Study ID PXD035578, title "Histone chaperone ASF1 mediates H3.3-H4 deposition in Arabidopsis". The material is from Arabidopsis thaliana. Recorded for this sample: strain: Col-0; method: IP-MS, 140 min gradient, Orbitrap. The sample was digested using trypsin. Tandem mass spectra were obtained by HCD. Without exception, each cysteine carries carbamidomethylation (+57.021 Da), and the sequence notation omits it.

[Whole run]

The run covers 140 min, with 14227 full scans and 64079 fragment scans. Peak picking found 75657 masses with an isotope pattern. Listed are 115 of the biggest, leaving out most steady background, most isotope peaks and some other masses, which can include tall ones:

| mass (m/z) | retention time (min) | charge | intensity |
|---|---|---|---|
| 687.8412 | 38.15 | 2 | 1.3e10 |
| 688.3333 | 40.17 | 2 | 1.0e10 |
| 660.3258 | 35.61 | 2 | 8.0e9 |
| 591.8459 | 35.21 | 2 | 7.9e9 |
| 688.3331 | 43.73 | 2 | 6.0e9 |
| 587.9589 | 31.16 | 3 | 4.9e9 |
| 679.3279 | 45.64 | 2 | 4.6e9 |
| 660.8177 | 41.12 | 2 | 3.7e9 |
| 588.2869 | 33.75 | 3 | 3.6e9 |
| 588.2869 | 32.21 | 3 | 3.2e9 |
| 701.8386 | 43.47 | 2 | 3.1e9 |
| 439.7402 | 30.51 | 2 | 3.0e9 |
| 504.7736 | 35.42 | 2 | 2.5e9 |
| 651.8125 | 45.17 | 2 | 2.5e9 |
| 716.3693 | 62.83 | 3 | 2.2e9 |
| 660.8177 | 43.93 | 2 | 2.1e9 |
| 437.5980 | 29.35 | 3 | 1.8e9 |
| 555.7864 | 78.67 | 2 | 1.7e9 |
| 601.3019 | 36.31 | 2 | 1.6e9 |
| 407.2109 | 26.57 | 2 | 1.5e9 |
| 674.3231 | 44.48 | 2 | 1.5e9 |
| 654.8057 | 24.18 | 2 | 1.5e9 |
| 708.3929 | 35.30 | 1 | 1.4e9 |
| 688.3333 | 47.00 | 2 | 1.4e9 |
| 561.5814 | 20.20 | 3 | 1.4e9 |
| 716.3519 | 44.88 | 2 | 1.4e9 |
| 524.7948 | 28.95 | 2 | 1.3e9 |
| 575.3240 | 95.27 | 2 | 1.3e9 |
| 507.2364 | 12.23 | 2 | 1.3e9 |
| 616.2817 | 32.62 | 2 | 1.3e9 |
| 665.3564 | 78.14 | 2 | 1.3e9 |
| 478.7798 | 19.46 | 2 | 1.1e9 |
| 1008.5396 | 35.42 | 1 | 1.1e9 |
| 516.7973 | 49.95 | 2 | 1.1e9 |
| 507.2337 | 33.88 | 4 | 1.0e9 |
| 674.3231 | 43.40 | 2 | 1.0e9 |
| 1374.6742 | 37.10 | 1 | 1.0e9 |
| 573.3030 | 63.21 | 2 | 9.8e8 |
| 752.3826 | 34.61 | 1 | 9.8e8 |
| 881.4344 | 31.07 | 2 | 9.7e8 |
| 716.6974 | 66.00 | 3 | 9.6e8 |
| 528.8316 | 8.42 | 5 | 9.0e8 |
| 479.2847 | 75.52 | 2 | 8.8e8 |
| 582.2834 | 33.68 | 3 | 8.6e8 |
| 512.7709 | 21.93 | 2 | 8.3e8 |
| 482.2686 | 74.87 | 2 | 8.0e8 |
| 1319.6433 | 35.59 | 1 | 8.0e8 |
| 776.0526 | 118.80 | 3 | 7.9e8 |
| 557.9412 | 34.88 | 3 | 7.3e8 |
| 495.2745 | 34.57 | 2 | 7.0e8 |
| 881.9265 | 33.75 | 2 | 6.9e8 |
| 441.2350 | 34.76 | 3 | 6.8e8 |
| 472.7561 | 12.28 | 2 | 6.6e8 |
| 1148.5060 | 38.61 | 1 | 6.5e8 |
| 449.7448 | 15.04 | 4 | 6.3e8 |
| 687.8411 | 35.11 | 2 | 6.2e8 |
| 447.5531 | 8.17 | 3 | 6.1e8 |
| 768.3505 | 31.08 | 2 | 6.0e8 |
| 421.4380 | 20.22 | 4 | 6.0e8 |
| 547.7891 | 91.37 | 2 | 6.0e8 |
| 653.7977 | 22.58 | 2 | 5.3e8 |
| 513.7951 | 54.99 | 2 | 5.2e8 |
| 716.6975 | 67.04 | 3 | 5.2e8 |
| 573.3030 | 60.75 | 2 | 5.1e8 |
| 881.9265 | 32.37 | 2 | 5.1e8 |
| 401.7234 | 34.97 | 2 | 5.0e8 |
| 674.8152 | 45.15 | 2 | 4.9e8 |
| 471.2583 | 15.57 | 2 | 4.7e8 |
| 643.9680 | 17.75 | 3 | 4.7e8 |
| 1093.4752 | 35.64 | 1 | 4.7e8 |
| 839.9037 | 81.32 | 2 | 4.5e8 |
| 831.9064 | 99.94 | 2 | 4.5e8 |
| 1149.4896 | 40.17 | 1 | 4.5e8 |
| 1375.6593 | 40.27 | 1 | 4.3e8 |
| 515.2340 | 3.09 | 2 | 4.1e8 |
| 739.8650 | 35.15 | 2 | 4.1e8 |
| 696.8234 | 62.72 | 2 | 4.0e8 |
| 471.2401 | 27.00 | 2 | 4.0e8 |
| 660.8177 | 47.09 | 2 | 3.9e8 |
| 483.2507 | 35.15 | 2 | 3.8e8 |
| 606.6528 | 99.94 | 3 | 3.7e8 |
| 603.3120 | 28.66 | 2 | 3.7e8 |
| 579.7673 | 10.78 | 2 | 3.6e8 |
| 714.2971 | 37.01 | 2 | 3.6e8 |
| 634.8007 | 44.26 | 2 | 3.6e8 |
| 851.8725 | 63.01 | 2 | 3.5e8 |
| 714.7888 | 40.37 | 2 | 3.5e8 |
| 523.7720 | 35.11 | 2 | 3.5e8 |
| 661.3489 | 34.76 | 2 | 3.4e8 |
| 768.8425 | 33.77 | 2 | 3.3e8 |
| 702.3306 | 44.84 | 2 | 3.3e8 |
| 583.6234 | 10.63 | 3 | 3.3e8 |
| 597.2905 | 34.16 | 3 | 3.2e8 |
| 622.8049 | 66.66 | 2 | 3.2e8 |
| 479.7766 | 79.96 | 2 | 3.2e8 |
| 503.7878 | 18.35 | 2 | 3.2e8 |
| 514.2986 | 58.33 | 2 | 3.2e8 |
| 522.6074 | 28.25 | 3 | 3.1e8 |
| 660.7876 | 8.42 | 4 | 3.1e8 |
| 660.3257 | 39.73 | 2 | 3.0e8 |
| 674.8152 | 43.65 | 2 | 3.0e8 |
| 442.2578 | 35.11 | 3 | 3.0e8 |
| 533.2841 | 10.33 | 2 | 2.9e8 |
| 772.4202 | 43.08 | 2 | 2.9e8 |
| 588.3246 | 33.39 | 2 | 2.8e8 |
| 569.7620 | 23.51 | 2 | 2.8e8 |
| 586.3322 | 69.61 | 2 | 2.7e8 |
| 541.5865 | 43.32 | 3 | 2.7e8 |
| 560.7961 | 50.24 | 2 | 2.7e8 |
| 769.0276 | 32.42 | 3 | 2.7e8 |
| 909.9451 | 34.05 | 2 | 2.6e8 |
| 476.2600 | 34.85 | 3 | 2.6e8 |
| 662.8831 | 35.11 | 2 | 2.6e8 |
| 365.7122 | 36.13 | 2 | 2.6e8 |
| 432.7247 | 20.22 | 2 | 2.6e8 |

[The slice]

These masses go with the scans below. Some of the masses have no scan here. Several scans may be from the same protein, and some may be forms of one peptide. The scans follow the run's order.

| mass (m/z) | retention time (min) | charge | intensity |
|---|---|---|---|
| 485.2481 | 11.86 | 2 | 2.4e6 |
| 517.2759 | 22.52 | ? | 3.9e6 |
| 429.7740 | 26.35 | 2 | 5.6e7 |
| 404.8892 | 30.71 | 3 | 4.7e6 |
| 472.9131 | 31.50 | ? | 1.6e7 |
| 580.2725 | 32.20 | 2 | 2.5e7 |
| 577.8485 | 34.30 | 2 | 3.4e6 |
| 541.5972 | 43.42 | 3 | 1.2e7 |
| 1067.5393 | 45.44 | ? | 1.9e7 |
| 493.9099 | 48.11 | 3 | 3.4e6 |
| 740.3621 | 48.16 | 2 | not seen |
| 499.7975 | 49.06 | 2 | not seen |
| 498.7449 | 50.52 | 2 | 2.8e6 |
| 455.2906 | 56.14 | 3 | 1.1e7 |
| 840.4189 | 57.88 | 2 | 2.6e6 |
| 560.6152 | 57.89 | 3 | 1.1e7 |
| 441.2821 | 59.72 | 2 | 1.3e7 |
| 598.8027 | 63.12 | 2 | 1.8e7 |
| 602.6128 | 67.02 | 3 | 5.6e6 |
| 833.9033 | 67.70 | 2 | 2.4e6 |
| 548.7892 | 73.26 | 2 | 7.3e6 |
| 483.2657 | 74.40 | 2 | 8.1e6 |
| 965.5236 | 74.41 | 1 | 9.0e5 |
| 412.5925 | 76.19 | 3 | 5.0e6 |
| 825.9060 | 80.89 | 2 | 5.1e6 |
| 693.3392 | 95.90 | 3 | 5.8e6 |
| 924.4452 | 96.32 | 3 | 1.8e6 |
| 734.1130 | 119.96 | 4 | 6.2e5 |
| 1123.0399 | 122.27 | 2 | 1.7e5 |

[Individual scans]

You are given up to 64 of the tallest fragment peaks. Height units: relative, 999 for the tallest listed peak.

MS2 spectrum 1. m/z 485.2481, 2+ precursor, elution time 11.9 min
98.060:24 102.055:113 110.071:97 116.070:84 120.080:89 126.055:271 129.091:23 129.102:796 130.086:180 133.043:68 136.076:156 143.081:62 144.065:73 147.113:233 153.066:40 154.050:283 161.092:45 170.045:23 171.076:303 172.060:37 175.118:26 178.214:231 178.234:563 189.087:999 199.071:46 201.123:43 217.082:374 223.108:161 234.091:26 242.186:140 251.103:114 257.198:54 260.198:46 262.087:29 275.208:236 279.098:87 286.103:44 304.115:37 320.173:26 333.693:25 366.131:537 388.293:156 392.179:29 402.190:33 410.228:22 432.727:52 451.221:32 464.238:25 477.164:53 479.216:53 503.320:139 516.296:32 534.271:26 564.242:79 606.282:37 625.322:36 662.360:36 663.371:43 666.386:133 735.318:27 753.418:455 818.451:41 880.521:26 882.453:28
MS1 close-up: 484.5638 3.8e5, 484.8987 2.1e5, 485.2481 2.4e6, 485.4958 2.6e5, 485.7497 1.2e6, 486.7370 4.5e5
Matches:
1) SESYDLKK 99%
Source protein: rRNA biogenesis protein RRP5 (RRP5, F4J8K6)
Marked peaks: [(147.113, "y1"), (275.208, "y2"), (388.293, "y3"), (503.320, "y4"), (666.386, "y5"), (333.693, "y5++"), (753.418, "y6"), (882.453, "y7"), (217.082, "b2"), (304.115, "b3"), (129.102, "y1-H2O"), (130.086, "y1-NH3"), (257.198, "y2-H2O"), (432.727, "y7-H2O++"), (199.071, "b2-H2O"), (286.103, "b3-H2O"), (189.087, "a2"), (366.131, "int SYD"), (392.179, "int YDL"), (479.216, "int SYDL"), (102.055, "immonium E"), (136.076, "immonium Y")]

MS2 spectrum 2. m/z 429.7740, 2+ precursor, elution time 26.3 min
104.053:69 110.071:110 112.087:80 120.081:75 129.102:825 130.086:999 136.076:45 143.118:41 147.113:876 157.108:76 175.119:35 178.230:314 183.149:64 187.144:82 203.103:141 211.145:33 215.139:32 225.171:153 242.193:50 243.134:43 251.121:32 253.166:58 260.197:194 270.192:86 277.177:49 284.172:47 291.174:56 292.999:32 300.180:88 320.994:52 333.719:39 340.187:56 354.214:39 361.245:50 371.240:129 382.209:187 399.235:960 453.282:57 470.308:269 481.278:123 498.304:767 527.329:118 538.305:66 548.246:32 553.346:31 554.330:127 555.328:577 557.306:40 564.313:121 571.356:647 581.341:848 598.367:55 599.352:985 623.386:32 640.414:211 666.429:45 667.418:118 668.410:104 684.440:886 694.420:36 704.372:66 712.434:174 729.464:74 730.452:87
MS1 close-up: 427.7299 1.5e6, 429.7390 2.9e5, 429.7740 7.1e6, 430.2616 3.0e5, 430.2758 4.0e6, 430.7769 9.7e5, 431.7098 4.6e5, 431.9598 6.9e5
Matches:
1) RIEVTLK 95%
Source protein: rRNA biogenesis protein RRP5 (RRP5, F4J8K6)
Marked peaks: [(147.113, "y1"), (260.197, "y2"), (361.245, "y3"), (270.192, "b2"), (399.235, "b3"), (498.304, "b4"), (599.352, "b5"), (300.180, "b5++"), (712.434, "b6"), (129.102, "y1-H2O"), (130.086, "y1-NH3"), (253.166, "b2-NH3"), (382.209, "b3-NH3"), (481.278, "b4-NH3"), (581.341, "b5-H2O"), (291.174, "b5-H2O++"), (694.420, "b6-H2O"), (371.240, "a3"), (470.308, "a4"), (571.356, "a5"), (684.440, "a6"), (187.144, "int TL-CO"), (215.139, "int TL"), (243.134, "int IE"), (112.087, "immonium R-NH3")]

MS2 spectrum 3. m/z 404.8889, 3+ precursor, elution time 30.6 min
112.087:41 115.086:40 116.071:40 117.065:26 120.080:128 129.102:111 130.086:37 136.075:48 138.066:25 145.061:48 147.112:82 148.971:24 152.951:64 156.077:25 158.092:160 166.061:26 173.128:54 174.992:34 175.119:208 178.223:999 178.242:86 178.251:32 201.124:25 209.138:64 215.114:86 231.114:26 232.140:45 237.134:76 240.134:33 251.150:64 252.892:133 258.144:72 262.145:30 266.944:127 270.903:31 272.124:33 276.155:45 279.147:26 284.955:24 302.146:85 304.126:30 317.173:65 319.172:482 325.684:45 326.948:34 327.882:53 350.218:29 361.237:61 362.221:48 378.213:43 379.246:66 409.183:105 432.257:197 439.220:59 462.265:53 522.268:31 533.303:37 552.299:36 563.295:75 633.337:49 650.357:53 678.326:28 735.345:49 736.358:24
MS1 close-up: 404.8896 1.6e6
Matches:
1) KLHVGDMISGR 99%
Source protein: rRNA biogenesis protein RRP5 (RRP5, F4J8K6)
Marked peaks: [(175.119, "y1"), (232.140, "y2"), (319.172, "y3"), (432.257, "y4"), (563.295, "y5"), (678.326, "y6"), (735.345, "y7"), (379.246, "b3"), (650.357, "b6"), (325.684, "b6++"), (158.092, "y1-NH3"), (215.114, "y2-NH3"), (302.146, "y3-NH3"), (361.237, "b3-H2O"), (362.221, "b3-NH3"), (633.337, "b6-NH3"), (317.173, "b6-NH3++"), (240.134, "int ISG-H2O"), (258.144, "int ISG"), (272.124, "int VGD"), (350.218, "int LHV"), (409.183, "int HVGD"), (112.087, "immonium R-NH3")]

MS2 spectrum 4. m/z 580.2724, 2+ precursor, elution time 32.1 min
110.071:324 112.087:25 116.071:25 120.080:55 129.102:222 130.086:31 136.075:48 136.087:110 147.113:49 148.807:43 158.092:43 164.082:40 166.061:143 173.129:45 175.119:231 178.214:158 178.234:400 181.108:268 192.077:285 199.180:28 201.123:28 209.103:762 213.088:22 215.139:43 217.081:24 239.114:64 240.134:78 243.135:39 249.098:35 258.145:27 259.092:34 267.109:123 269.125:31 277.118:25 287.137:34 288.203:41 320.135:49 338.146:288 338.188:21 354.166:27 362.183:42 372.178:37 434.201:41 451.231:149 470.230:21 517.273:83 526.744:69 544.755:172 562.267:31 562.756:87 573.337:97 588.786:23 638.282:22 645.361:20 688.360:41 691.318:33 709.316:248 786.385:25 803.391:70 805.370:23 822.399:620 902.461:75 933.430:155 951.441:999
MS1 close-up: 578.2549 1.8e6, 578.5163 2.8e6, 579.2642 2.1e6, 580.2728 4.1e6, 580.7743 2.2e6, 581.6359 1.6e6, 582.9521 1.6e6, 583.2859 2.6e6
Matches:
1) AHELEEFER 99%
Source protein: rRNA biogenesis protein RRP5 (RRP5, F4J8K6)
Marked peaks: [(175.119, "y1"), (822.399, "y6"), (951.441, "y7"), (544.755, "y8++"), (209.103, "b2"), (338.146, "b3"), (451.231, "b4"), (709.316, "b6"), (158.092, "y1-NH3"), (287.137, "y2-NH3"), (434.201, "y3-NH3"), (805.370, "y6-NH3"), (933.430, "y7-H2O"), (320.135, "b3-H2O"), (562.267, "b5-H2O"), (181.108, "a2"), (215.139, "int EL-CO"), (239.114, "int HE-CO"), (243.135, "int EL"), (249.098, "int HE-H2O"), (259.092, "int EE"), (267.109, "int HE"), (277.118, "int EF"), (354.166, "int ELE-H2O"), (372.178, "int ELE"), (110.071, "immonium H"), (112.087, "immonium R-NH3"), (120.080, "immonium F")]

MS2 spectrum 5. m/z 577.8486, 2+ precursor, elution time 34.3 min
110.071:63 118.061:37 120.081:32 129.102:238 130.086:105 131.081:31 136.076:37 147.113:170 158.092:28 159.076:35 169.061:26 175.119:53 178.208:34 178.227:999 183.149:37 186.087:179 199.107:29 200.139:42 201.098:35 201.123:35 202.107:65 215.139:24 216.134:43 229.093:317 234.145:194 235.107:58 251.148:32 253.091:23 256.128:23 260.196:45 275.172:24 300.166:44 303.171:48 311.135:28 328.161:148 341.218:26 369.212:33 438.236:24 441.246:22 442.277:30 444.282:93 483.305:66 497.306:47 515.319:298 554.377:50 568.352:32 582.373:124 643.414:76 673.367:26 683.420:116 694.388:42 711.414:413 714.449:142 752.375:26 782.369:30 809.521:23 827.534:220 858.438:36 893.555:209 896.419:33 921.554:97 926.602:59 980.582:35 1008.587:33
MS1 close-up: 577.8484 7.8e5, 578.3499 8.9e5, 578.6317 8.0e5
Matches:
1) RVLNVEPLSK 99%
Source protein: rRNA biogenesis protein RRP5 (RRP5, F4J8K6)
Marked peaks: [(147.113, "y1"), (234.145, "y2"), (444.282, "y4"), (483.305, "b4"), (582.373, "b5"), (711.414, "b6"), (921.554, "b8"), (1008.587, "b9"), (129.102, "y1-H2O"), (130.086, "y1-NH3"), (216.134, "y2-H2O"), (980.582, "y9-H2O"), (694.388, "b6-NH3"), (554.377, "a5"), (683.420, "a6"), (893.555, "a8")]

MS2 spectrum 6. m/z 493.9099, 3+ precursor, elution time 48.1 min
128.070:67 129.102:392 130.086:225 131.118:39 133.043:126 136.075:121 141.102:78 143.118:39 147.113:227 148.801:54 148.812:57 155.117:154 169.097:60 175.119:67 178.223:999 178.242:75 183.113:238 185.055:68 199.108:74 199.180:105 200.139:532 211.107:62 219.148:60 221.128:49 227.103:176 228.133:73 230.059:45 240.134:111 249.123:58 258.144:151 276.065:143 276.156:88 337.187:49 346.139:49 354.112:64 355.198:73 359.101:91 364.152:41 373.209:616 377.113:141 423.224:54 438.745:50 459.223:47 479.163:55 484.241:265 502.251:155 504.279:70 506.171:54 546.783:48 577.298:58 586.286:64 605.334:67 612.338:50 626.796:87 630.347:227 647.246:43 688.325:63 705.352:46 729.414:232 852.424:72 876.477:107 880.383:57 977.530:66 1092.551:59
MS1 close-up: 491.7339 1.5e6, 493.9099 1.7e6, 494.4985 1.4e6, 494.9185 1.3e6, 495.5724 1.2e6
Matches:
1) NLCDTFVKEPEK 99%
Source protein: rRNA biogenesis protein RRP5 (RRP5, F4J8K6)
Marked peaks: [(147.113, "y1"), (276.156, "y2"), (373.209, "y3"), (502.251, "y4"), (630.347, "y5"), (729.414, "y6"), (876.477, "y7"), (438.745, "y7++"), (977.530, "y8"), (1092.551, "y9"), (546.783, "y9++"), (626.796, "y10++"), (228.133, "b2"), (129.102, "y1-H2O"), (130.086, "y1-NH3"), (258.144, "y2-H2O"), (355.198, "y3-H2O"), (484.241, "y4-H2O"), (612.338, "y5-H2O"), (211.107, "b2-NH3"), (200.139, "a2"), (199.108, "int EP-CO"), (221.128, "int TF-CO"), (227.103, "int EP"), (249.123, "int TF"), (276.065, "int CD"), (346.139, "int DTF-H2O"), (359.101, "int CDT-H2O"), (364.152, "int DTF"), (377.113, "int CDT"), (504.279, "int FVKE"), (133.043, "immonium C(cam)")]

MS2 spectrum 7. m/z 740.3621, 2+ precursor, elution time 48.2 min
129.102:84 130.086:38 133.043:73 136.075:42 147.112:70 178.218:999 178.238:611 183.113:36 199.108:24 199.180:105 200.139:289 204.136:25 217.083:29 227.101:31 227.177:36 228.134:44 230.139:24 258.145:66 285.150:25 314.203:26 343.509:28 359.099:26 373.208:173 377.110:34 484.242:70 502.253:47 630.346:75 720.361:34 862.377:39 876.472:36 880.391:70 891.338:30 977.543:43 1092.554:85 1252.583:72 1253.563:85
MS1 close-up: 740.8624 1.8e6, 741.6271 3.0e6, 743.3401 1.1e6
The same neutral mass as scan 6, at another charge and at about the same time. Recurring here: that scan's b2, y1, y3, y4, y5, y7, y8 and y9.
Matches:
1) NLCDTFVKEPEK 99%
Source protein: rRNA biogenesis protein RRP5 (RRP5, F4J8K6)
Marked peaks: [(147.112, "y1"), (373.208, "y3"), (502.253, "y4"), (630.346, "y5"), (876.472, "y7"), (977.543, "y8"), (1092.554, "y9"), (1252.583, "y10"), (228.134, "b2"), (129.102, "y1-H2O"), (130.086, "y1-NH3"), (258.145, "y2-H2O"), (484.242, "y4-H2O"), (200.139, "a2"), (359.099, "int CDT-H2O"), (377.110, "int CDT"), (133.043, "immonium C(cam)")]

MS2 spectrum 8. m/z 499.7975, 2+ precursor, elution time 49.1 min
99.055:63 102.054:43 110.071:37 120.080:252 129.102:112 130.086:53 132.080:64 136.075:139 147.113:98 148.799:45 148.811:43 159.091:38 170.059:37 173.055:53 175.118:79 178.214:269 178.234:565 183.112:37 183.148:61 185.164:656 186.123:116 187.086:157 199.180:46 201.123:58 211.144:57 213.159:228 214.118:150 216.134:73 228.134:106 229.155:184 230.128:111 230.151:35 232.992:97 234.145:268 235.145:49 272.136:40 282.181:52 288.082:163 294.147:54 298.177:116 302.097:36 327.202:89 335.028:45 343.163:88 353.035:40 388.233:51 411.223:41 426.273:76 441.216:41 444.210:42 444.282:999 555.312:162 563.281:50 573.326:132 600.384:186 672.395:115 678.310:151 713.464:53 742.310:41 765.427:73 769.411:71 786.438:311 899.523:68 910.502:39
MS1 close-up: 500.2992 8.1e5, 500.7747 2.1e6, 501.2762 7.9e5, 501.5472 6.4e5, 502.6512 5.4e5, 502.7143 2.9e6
Against scan 5, this peptide measures about 156.10 Da lighter. The peaks in common include that scan's y1, y2 and y4. Shifted by that mass: that scan's b4 to 327.202 (b3 here), b5 to 426.273 (b4 here), b6 to 555.312 (b5 here).
Matches:
1) VLNVEPLSK 99%
Source protein: rRNA biogenesis protein RRP5 (RRP5, F4J8K6)
Marked peaks: [(147.113, "y1"), (234.145, "y2"), (444.282, "y4"), (573.326, "y5"), (672.395, "y6"), (786.438, "y7"), (899.523, "y8"), (213.159, "b2"), (327.202, "b3"), (426.273, "b4"), (555.312, "b5"), (129.102, "y1-H2O"), (130.086, "y1-NH3"), (216.134, "y2-H2O"), (769.411, "y7-NH3"), (185.164, "a2"), (183.112, "int LS-H2O"), (183.148, "int PL-CO"), (186.123, "int NV-CO"), (201.123, "int LS"), (211.144, "int PL"), (214.118, "int NV"), (228.134, "int LN"), (298.177, "int PLS"), (343.163, "int NVE"), (102.054, "immonium E")]
Looks chimeric with: DGDIVLVNR/2 at m/z 500.77, with b2 173.055, y1 175.118, b3 288.082, y3 388.233, y5 600.384, y6 713.464

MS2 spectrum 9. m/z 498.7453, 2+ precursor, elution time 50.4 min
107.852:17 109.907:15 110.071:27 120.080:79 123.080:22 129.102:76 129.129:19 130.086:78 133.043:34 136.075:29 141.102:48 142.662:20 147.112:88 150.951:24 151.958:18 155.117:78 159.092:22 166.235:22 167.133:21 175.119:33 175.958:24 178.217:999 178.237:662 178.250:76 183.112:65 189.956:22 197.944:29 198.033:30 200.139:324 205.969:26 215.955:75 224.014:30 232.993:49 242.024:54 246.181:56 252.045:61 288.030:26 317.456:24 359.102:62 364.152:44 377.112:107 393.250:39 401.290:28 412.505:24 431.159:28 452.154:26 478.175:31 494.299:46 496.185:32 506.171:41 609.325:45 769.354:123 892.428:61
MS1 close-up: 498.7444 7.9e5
Relative to scan 6, this peptide measures about 483.23 Da lighter. Shared peaks include that scan's y1. Shifted by that mass: that scan's y6 to 246.181 (y2 here), y7 to 393.250 (y3 here), y8 to 494.299 (y4 here), y9 to 609.325 (y5 here).
Matches:
1) NLCDTFVK 95%
Source protein: rRNA biogenesis protein RRP5 (RRP5, F4J8K6)
Marked peaks: [(147.112, "y1"), (246.181, "y2"), (393.250, "y3"), (494.299, "y4"), (609.325, "y5"), (769.354, "y6"), (129.102, "y1-H2O"), (130.086, "y1-NH3"), (200.139, "a2"), (359.102, "int CDT-H2O"), (364.152, "int DTF"), (377.112, "int CDT"), (120.080, "immonium F"), (133.043, "immonium C(cam)")]

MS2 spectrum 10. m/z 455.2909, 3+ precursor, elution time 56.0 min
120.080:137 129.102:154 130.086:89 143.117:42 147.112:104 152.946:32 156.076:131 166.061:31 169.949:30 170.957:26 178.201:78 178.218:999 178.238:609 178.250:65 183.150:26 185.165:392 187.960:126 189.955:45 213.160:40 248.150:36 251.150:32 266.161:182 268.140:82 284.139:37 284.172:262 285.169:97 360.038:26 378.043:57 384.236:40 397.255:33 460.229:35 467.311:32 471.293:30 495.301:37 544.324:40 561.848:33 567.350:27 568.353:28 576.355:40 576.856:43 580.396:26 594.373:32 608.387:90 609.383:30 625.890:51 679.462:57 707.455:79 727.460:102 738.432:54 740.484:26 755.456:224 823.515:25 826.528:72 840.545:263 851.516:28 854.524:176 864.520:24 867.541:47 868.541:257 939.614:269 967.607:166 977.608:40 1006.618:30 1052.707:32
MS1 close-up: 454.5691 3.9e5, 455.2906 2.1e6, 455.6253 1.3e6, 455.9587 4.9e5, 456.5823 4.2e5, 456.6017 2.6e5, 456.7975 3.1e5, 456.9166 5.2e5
Matches:
1) LVQRPLLFIHK 99%
Source protein: rRNA biogenesis protein RRP5 (RRP5, F4J8K6)
Marked peaks: [(147.112, "y1"), (284.172, "y2"), (397.255, "y3"), (544.324, "y4"), (867.541, "y7"), (576.355, "y9++"), (625.890, "y10++"), (213.160, "b2"), (594.373, "b5"), (707.455, "b6"), (967.607, "b8"), (609.383, "b10++"), (129.102, "y1-H2O"), (130.086, "y1-NH3"), (266.161, "y2-H2O"), (1006.618, "y8-NH3"), (185.165, "a2"), (679.462, "a6"), (939.614, "a8"), (384.236, "int VQR"), (471.293, "int PLLF"), (495.301, "int QRPL"), (120.080, "immonium F"), (576.856, "y9++ M+1")]

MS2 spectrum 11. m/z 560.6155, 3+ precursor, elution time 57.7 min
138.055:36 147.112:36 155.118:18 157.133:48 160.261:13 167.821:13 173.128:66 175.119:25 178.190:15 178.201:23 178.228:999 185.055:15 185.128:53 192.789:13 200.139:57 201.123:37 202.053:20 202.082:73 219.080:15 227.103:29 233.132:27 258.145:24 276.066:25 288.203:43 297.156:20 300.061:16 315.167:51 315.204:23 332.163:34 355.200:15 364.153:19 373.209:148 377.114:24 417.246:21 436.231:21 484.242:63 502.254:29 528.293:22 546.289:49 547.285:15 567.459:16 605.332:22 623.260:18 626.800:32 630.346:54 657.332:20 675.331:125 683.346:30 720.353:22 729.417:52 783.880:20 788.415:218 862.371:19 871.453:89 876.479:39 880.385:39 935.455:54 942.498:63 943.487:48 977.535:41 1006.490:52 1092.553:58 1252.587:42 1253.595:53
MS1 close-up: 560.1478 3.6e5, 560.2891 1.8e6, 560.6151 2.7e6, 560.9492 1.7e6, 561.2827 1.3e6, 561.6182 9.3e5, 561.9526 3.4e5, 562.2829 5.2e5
Relative to scan 7, this peptide measures about 200.12 Da heavier. Recurring here: that scan's y1, y3, y4, y5, y7, y8, y9 and y10.
Matches:
1) LSNLCDTFVKEPEK 99%
Source protein: rRNA biogenesis protein RRP5 (RRP5, F4J8K6)
Marked peaks: [(147.112, "y1"), (373.209, "y3"), (502.254, "y4"), (630.346, "y5"), (729.417, "y6"), (876.479, "y7"), (977.535, "y8"), (1092.553, "y9"), (1252.587, "y10"), (626.800, "y10++"), (683.346, "y11++"), (783.880, "y13++"), (201.123, "b2"), (315.167, "b3"), (258.145, "y2-H2O"), (355.200, "y3-H2O"), (484.242, "y4-H2O"), (297.156, "b3-H2O"), (173.128, "a2"), (364.153, "int DTF"), (377.114, "int CDT"), (1253.595, "y10 M+1")]
Looks chimeric with: IAM[+15.9949]LEEELR/2 at m/z 560.29, with y1 175.119, b2 185.128, y2 288.203, b3 332.163, y3 417.246, y4 546.289, y5 675.331, y6 788.415, y7 935.455, y8 1006.490

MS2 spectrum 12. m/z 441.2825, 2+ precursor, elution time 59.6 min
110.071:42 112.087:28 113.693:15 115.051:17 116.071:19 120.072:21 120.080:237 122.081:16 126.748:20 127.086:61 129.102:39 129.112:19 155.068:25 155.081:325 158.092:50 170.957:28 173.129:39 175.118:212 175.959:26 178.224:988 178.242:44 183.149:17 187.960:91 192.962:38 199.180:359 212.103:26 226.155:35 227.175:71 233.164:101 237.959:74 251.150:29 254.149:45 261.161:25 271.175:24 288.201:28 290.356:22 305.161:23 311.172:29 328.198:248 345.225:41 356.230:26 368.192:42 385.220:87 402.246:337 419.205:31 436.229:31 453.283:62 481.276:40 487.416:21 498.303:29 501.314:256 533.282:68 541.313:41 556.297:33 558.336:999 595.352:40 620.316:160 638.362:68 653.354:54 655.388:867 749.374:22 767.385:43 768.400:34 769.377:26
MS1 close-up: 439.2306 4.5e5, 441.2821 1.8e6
Matches:
1) ILPGVGGLR 99%
Source protein: rRNA biogenesis protein RRP5 (RRP5, F4J8K6)
Marked peaks: [(175.118, "y1"), (288.201, "y2"), (345.225, "y3"), (402.246, "y4"), (501.314, "y5"), (558.336, "y6"), (655.388, "y7"), (328.198, "y7++"), (227.175, "b2"), (158.092, "y1-NH3"), (271.175, "y2-NH3"), (385.220, "y4-NH3"), (541.313, "y6-NH3"), (638.362, "y7-NH3"), (199.180, "a2"), (115.051, "int GG"), (127.086, "int PG-CO"), (155.081, "int PG"), (254.149, "int PGV"), (311.172, "int PGVG"), (368.192, "int PGVGG"), (481.276, "int PGVGGL"), (112.087, "immonium R-NH3"), (129.112, "immonium R")]

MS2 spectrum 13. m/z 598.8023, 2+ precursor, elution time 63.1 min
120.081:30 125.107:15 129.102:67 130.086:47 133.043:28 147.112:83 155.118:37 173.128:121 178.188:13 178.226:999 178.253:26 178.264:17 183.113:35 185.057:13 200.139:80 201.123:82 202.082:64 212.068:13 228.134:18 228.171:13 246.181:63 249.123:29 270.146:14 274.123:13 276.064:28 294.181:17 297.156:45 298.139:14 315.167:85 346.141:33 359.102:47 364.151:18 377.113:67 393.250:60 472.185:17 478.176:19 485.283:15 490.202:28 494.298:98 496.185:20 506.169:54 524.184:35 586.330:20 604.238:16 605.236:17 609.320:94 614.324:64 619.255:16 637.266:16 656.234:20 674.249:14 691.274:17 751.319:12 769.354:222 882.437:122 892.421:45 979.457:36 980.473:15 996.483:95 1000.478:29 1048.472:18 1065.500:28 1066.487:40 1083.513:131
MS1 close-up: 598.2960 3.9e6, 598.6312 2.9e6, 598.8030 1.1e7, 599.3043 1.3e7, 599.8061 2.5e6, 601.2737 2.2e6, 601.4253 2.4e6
Relative to scan 9, this peptide measures about 200.11 Da heavier. The peaks in common include that scan's y1, y2, y3, y4, y5 and y6.
Matches:
1) LSNLCDTFVK 99%
Source protein: rRNA biogenesis protein RRP5 (RRP5, F4J8K6)
Marked peaks: [(147.112, "y1"), (246.181, "y2"), (393.250, "y3"), (494.298, "y4"), (609.320, "y5"), (769.354, "y6"), (882.437, "y7"), (996.483, "y8"), (1083.513, "y9"), (201.123, "b2"), (315.167, "b3"), (129.102, "y1-H2O"), (130.086, "y1-NH3"), (228.171, "y2-H2O"), (979.457, "y8-NH3"), (1065.500, "y9-H2O"), (1066.487, "y9-NH3"), (183.113, "b2-H2O"), (297.156, "b3-H2O"), (298.139, "b3-NH3"), (173.128, "a2"), (200.139, "int NL-CO"), (202.082, "int SN"), (228.134, "int NL"), (249.123, "int TF"), (274.123, "int LC"), (276.064, "int CD"), (346.141, "int DTF-H2O"), (359.102, "int CDT-H2O"), (364.151, "int DTF"), (377.113, "int CDT"), (524.184, "int CDTF"), (120.081, "immonium F"), (133.043, "immonium C(cam)")]

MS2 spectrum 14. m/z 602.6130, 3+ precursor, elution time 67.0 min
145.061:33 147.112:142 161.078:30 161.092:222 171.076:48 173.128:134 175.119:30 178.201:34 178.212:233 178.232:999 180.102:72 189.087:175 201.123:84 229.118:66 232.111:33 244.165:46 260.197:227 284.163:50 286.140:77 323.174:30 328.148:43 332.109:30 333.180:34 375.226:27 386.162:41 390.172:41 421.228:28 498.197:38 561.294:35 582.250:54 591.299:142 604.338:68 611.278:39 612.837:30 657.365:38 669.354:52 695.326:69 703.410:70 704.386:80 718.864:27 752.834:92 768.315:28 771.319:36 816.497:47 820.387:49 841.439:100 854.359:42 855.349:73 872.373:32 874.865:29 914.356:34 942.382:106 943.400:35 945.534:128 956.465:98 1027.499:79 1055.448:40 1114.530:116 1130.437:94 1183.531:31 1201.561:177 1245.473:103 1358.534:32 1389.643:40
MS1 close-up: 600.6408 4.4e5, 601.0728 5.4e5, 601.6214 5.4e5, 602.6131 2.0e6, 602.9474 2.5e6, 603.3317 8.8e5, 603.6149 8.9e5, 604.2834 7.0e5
Matches:
1) TSLDGMSSADHLSEDLK 99%
Source protein: rRNA biogenesis protein RRP5 (RRP5, F4J8K6)
Marked peaks: [(147.112, "y1"), (260.197, "y2"), (375.226, "y3"), (591.299, "y5"), (704.386, "y6"), (841.439, "y7"), (421.228, "y7++"), (956.465, "y8"), (1027.499, "y9"), (1114.530, "y10"), (1201.561, "y11"), (1389.643, "y13"), (695.326, "y13++"), (752.834, "y14++"), (189.087, "b2"), (171.076, "b2-H2O"), (284.163, "b3-H2O"), (161.092, "a2"), (286.140, "int LDG"), (332.109, "int SED")]

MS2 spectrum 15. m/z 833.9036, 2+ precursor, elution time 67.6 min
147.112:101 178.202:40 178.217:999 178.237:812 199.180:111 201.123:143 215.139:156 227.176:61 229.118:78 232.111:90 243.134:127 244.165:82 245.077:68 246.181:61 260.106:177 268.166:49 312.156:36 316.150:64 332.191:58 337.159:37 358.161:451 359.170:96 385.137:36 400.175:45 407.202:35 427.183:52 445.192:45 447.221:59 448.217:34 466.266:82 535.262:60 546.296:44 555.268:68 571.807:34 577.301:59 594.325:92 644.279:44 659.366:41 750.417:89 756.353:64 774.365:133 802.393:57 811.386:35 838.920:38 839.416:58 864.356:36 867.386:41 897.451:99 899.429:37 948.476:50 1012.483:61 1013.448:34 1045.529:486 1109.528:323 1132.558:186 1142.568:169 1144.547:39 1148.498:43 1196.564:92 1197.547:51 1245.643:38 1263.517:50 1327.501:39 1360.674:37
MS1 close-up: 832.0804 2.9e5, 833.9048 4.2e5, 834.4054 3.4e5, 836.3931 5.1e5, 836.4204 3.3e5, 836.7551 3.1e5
Matches:
1) IEDLSPDM[+15.9949]GVQGYVK 99%
Source protein: rRNA biogenesis protein RRP5 (RRP5, F4J8K6)
Marked peaks: [(147.112, "y1"), (246.181, "y2"), (466.266, "y4"), (594.325, "y5"), (750.417, "y7"), (897.451, "y8"), (1012.483, "y9"), (1109.528, "y10"), (555.268, "y10++"), (1196.564, "y11"), (243.134, "b2"), (358.161, "b3"), (577.301, "y5-NH3"), (948.476, "y9-CH4SO"), (1045.529, "y10-CH4SO"), (1132.558, "y11-CH4SO"), (1245.643, "y12-CH4SO"), (1360.674, "y13-CH4SO"), (215.139, "a2"), (316.150, "int DLS"), (445.192, "int EDLS"), (448.217, "int VQGY")]

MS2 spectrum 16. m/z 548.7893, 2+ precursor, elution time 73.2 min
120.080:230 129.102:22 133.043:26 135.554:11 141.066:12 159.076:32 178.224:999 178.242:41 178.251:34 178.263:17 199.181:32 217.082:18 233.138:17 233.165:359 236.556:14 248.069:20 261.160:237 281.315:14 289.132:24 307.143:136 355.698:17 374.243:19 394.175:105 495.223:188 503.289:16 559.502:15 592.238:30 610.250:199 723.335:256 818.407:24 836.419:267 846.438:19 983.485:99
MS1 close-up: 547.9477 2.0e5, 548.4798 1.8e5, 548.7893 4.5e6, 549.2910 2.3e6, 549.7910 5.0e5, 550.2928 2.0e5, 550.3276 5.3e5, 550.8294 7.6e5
Matches:
1) IFILDTSCK 99%
Source protein: rRNA biogenesis protein RRP5 (RRP5, F4J8K6)
Marked peaks: [(307.143, "y2"), (394.175, "y3"), (495.223, "y4"), (610.250, "y5"), (723.335, "y6"), (836.419, "y7"), (983.485, "y8"), (261.160, "b2"), (374.243, "b3"), (129.102, "y1-H2O"), (289.132, "y2-H2O"), (592.238, "y5-H2O"), (818.407, "y7-H2O"), (233.165, "a2"), (217.082, "int DT"), (248.069, "int SC"), (120.080, "immonium F"), (133.043, "immonium C(cam)")]

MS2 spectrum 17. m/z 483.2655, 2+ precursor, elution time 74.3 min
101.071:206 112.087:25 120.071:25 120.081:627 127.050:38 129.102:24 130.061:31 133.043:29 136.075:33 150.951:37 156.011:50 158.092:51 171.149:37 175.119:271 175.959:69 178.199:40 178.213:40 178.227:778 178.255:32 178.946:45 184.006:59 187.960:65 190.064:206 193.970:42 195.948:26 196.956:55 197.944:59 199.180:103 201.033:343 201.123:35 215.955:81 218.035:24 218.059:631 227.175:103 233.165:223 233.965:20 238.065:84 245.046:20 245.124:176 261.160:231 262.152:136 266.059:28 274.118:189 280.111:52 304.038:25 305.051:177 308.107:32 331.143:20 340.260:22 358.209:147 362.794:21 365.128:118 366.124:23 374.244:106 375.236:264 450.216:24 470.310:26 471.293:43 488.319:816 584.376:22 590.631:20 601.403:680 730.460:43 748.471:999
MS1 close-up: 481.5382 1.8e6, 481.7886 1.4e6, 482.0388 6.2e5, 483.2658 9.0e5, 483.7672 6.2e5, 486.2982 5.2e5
Matches:
1) GCFIILSR 99%
Source protein: rRNA biogenesis protein RRP5 (RRP5, F4J8K6)
Marked peaks: [(175.119, "y1"), (262.152, "y2"), (375.236, "y3"), (488.319, "y4"), (601.403, "y5"), (748.471, "y6"), (218.059, "b2"), (365.128, "b3"), (158.092, "y1-NH3"), (245.124, "y2-NH3"), (358.209, "y3-NH3"), (470.310, "y4-H2O"), (471.293, "y4-NH3"), (584.376, "y5-NH3"), (730.460, "y6-H2O"), (190.064, "a2"), (199.180, "int II-CO"), (201.123, "int LS"), (227.175, "int II"), (233.165, "int FI-CO"), (261.160, "int FI"), (280.111, "int CF-CO"), (308.107, "int CF"), (340.260, "int IIL"), (374.244, "int FII"), (112.087, "immonium R-NH3"), (120.081, "immonium F"), (133.043, "immonium C(cam)")]

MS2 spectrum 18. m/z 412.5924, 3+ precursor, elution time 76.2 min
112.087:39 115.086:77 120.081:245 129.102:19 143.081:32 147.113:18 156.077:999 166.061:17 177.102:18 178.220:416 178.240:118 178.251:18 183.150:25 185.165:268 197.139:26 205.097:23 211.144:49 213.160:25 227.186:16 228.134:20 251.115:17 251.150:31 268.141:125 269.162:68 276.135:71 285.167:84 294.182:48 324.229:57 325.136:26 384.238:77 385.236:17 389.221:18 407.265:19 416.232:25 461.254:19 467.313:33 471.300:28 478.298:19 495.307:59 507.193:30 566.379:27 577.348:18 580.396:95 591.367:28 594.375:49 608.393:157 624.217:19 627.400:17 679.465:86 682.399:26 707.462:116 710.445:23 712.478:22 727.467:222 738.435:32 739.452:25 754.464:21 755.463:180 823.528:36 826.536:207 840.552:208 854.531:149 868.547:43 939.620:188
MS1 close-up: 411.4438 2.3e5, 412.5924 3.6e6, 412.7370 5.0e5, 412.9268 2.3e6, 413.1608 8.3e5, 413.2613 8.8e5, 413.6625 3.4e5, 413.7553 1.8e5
Against scan 10, the neutral mass is about 128.10 Da lighter. Shared peaks include that scan's b2, b5 and b6. Shifted by that mass: scan 10's y2 to 156.077 (y1 here), y3 to 269.162 (y2 here), y4 to 416.232 (y3 here), y7 to 739.452 (y6 here).
Matches:
1) LVQRPLLFIH 99%
Source protein: rRNA biogenesis protein RRP5 (RRP5, F4J8K6)
Marked peaks: [(156.077, "y1"), (269.162, "y2"), (416.232, "y3"), (739.452, "y6"), (213.160, "b2"), (594.375, "b5"), (707.462, "b6"), (251.150, "y2-H2O"), (577.348, "b5-NH3"), (185.165, "a2"), (566.379, "a5"), (679.465, "a6"), (324.229, "int PLL"), (384.238, "int VQR"), (471.300, "int PLLF"), (495.307, "int QRPL"), (112.087, "immonium R-NH3"), (120.081, "immonium F")]

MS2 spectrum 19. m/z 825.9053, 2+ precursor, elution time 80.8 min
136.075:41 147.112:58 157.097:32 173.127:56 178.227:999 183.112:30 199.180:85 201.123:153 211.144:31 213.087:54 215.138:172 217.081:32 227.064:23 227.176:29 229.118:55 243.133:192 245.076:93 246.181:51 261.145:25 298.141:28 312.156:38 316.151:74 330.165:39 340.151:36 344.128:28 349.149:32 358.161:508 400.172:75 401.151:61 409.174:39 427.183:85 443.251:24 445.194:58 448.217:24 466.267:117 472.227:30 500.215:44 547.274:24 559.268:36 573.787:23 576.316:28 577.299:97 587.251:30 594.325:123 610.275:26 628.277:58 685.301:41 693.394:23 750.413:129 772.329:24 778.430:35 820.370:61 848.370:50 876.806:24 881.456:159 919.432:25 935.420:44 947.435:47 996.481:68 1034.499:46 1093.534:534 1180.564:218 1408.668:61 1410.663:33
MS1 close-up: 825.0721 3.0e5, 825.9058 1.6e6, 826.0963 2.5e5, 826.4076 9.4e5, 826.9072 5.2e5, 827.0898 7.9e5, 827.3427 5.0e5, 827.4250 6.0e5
Against scan 15, the neutral mass is about 16.00 Da lighter. Recurring here: that scan's b2, b3, y1, y2, y4, y5 and y7. Moved by the same mass, divided by the ion's charge: scan 15's y8 to 881.456, y9 to 996.481, y10 to 1093.534, y10++ to 547.274, y11 to 1180.564.
Matches:
1) IEDLSPDMGVQGYVK 99%
Source protein: rRNA biogenesis protein RRP5 (RRP5, F4J8K6)
Marked peaks: [(147.112, "y1"), (246.181, "y2"), (466.267, "y4"), (594.325, "y5"), (693.394, "y6"), (750.413, "y7"), (881.456, "y8"), (996.481, "y9"), (1093.534, "y10"), (547.274, "y10++"), (1180.564, "y11"), (1408.668, "y13"), (243.133, "b2"), (358.161, "b3"), (577.299, "y5-NH3"), (340.151, "b3-H2O"), (215.138, "a2"), (330.165, "a3"), (157.097, "int GV"), (173.127, "int LS-CO"), (183.112, "int LS-H2O"), (201.123, "int LS"), (213.087, "int PD"), (217.081, "int ED-CO"), (227.064, "int ED-H2O"), (229.118, "int DL"), (245.076, "int ED"), (298.141, "int DLS-H2O"), (316.151, "int DLS"), (344.128, "int PDM"), (349.149, "int QGY"), (401.151, "int PDMG"), (445.194, "int EDLS"), (448.217, "int VQGY"), (500.215, "int PDMGV"), (628.277, "int PDMGVQ"), (136.075, "immonium Y")]

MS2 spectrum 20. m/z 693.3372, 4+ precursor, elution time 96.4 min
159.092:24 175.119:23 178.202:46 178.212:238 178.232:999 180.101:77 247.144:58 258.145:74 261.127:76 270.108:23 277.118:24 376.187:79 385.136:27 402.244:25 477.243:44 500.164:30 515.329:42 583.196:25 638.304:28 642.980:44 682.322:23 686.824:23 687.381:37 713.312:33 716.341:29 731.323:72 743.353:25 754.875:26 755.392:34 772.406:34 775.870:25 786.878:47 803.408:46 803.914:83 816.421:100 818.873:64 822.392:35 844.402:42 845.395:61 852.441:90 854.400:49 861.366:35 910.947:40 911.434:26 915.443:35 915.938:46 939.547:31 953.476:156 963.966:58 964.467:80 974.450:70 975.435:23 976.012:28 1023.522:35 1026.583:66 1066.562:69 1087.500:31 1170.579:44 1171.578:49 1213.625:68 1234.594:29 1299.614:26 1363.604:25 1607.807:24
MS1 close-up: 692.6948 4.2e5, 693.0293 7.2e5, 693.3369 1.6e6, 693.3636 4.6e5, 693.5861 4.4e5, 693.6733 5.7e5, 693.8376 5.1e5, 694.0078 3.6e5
Matches:
1) TDKPDSSIPGDDDTLFIHEGDILGGR 90%
Source protein: rRNA biogenesis protein RRP5 (RRP5, F4J8K6)
Marked peaks: [(175.119, "y1"), (402.244, "y4"), (515.329, "y5"), (687.381, "y7"), (816.421, "y8"), (953.476, "y9"), (477.243, "y9++"), (1066.562, "y10"), (1213.625, "y11"), (915.443, "y17++"), (963.966, "y18++"), (642.980, "y18+++"), (731.323, "b7"), (844.402, "b8"), (713.312, "b7-H2O"), (270.108, "int PGD"), (385.136, "int PGDD"), (500.164, "int PGDDD"), (915.938, "y17++ M+1"), (964.467, "y18++ M+1")]

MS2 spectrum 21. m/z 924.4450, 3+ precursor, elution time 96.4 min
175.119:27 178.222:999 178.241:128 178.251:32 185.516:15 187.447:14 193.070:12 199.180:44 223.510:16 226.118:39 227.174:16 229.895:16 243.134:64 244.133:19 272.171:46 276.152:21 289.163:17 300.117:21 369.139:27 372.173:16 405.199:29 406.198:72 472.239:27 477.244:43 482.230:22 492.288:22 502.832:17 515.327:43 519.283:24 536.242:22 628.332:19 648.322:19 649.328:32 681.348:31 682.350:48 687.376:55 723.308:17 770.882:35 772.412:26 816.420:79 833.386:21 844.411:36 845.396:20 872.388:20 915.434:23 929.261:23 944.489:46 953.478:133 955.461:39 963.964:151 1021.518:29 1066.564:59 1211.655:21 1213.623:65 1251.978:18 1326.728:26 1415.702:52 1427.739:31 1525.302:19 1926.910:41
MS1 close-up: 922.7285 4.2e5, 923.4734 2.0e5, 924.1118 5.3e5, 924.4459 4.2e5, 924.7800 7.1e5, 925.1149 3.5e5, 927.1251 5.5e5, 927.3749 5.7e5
Matches:
1) TDKPDSSIPGDDDTLFIHEGDILGGR isolated at M+1 90%
Source protein: rRNA biogenesis protein RRP5 (RRP5, F4J8K6)
Marked peaks: [(175.119, "y1"), (289.163, "y3"), (515.327, "y5"), (687.376, "y7"), (816.420, "y8"), (953.478, "y9"), (477.244, "y9++"), (1066.564, "y10"), (1213.623, "y11"), (1326.728, "y12"), (1427.739, "y13"), (915.434, "y17++"), (1926.910, "y18"), (963.964, "y18++"), (844.411, "b8"), (955.461, "y18-NH3++"), (300.117, "int PDS")]

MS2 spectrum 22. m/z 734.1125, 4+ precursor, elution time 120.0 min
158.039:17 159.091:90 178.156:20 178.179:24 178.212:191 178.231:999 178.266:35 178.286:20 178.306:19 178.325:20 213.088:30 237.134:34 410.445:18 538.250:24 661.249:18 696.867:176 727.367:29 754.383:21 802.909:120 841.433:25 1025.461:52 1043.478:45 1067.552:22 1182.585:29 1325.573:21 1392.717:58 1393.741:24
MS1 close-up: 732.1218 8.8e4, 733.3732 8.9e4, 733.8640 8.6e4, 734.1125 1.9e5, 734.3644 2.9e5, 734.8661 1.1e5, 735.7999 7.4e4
Matches:
1) VHFTEINDSWVPDPLDGFREGQFVK isolated at M+1 90%
Source protein: rRNA biogenesis protein RRP5 (RRP5, F4J8K6)
Marked peaks: [(1067.552, "y9"), (1182.585, "y10"), (1392.717, "y12"), (696.867, "y12++"), (754.383, "y13++"), (802.909, "y14++"), (237.134, "b2"), (727.367, "b6"), (841.433, "b7"), (1043.478, "b9"), (1025.461, "b9-H2O"), (538.250, "int PDPLD"), (159.091, "immonium W")]

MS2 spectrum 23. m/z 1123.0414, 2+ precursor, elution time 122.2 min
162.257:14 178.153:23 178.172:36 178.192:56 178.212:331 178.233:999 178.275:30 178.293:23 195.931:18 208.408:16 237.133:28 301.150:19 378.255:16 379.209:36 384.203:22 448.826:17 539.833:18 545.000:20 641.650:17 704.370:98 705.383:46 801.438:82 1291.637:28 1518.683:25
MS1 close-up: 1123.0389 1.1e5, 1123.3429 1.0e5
Matches:
1) VHFTEINDSWVPDPLDGFR isolated at M+1 60%
2) something else 40%
Source protein: rRNA biogenesis protein RRP5 (RRP5, F4J8K6), if the peptide is right
Marked peaks: [(379.209, "y3"), (704.370, "y6"), (237.133, "b2"), (384.203, "b3")]

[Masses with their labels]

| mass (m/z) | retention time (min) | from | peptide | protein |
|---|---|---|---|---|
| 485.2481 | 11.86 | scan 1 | SESYDLKK | RRP5 |
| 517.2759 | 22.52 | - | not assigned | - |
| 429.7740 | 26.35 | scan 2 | RIEVTLK | RRP5 |
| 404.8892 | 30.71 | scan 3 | KLHVGDMISGR | RRP5 |
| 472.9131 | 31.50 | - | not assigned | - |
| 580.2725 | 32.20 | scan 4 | AHELEEFER | RRP5 |
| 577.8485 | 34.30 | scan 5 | RVLNVEPLSK | RRP5 |
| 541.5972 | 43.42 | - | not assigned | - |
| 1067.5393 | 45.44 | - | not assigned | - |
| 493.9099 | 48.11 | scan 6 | NLCDTFVKEPEK | RRP5 |
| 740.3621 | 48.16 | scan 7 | NLCDTFVKEPEK | RRP5 |
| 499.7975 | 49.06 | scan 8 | VLNVEPLSK | RRP5 |
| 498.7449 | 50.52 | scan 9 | NLCDTFVK | RRP5 |
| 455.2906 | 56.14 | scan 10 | LVQRPLLFIHK | RRP5 |
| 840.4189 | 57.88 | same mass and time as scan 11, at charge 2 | LSNLCDTFVKEPEK | RRP5 |
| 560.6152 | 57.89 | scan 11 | LSNLCDTFVKEPEK | RRP5 |
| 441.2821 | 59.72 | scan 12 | ILPGVGGLR | RRP5 |
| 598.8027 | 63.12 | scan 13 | LSNLCDTFVK | RRP5 |
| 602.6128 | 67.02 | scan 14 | TSLDGMSSADHLSEDLK | RRP5 |
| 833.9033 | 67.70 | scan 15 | IEDLSPDM[+15.9949]GVQGYVK | RRP5 |
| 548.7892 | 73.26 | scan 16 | IFILDTSCK | RRP5 |
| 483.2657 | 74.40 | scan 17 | GCFIILSR | RRP5 |
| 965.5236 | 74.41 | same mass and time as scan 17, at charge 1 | GCFIILSR | RRP5 |
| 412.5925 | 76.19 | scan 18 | LVQRPLLFIH | RRP5 |
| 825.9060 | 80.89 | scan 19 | IEDLSPDMGVQGYVK | RRP5 |
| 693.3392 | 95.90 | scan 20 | TDKPDSSIPGDDDTLFIHEGDILGGR | RRP5 |
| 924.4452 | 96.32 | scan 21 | TDKPDSSIPGDDDTLFIHEGDILGGR isolated at M+1 | RRP5 |
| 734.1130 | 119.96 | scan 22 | VHFTEINDSWVPDPLDGFREGQFVK isolated at M+1 | RRP5 |
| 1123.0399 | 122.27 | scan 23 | VHFTEINDSWVPDPLDGFR isolated at M+1 (uncertain) | RRP5, if the peptide is right |

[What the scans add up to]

- Scans 1, 2, 3, 4, 5, 6, 7, 8, 9, 10, 11, 12, 13, 14, 15, 16, 17, 18, 19, 20, 21 and 22: 19 peptides of rRNA biogenesis protein RRP5 (RRP5, F4J8K6). These scans cover residues 1180-1197, 1221-1231, 1241-1266, 1270-1278, 1289-1313, 1335-1351, 1363-1377, 1383-1390, 1398-1411, 1422-1438 and 1448-1465 of its 1920 residues. Scan 23 may belong here too.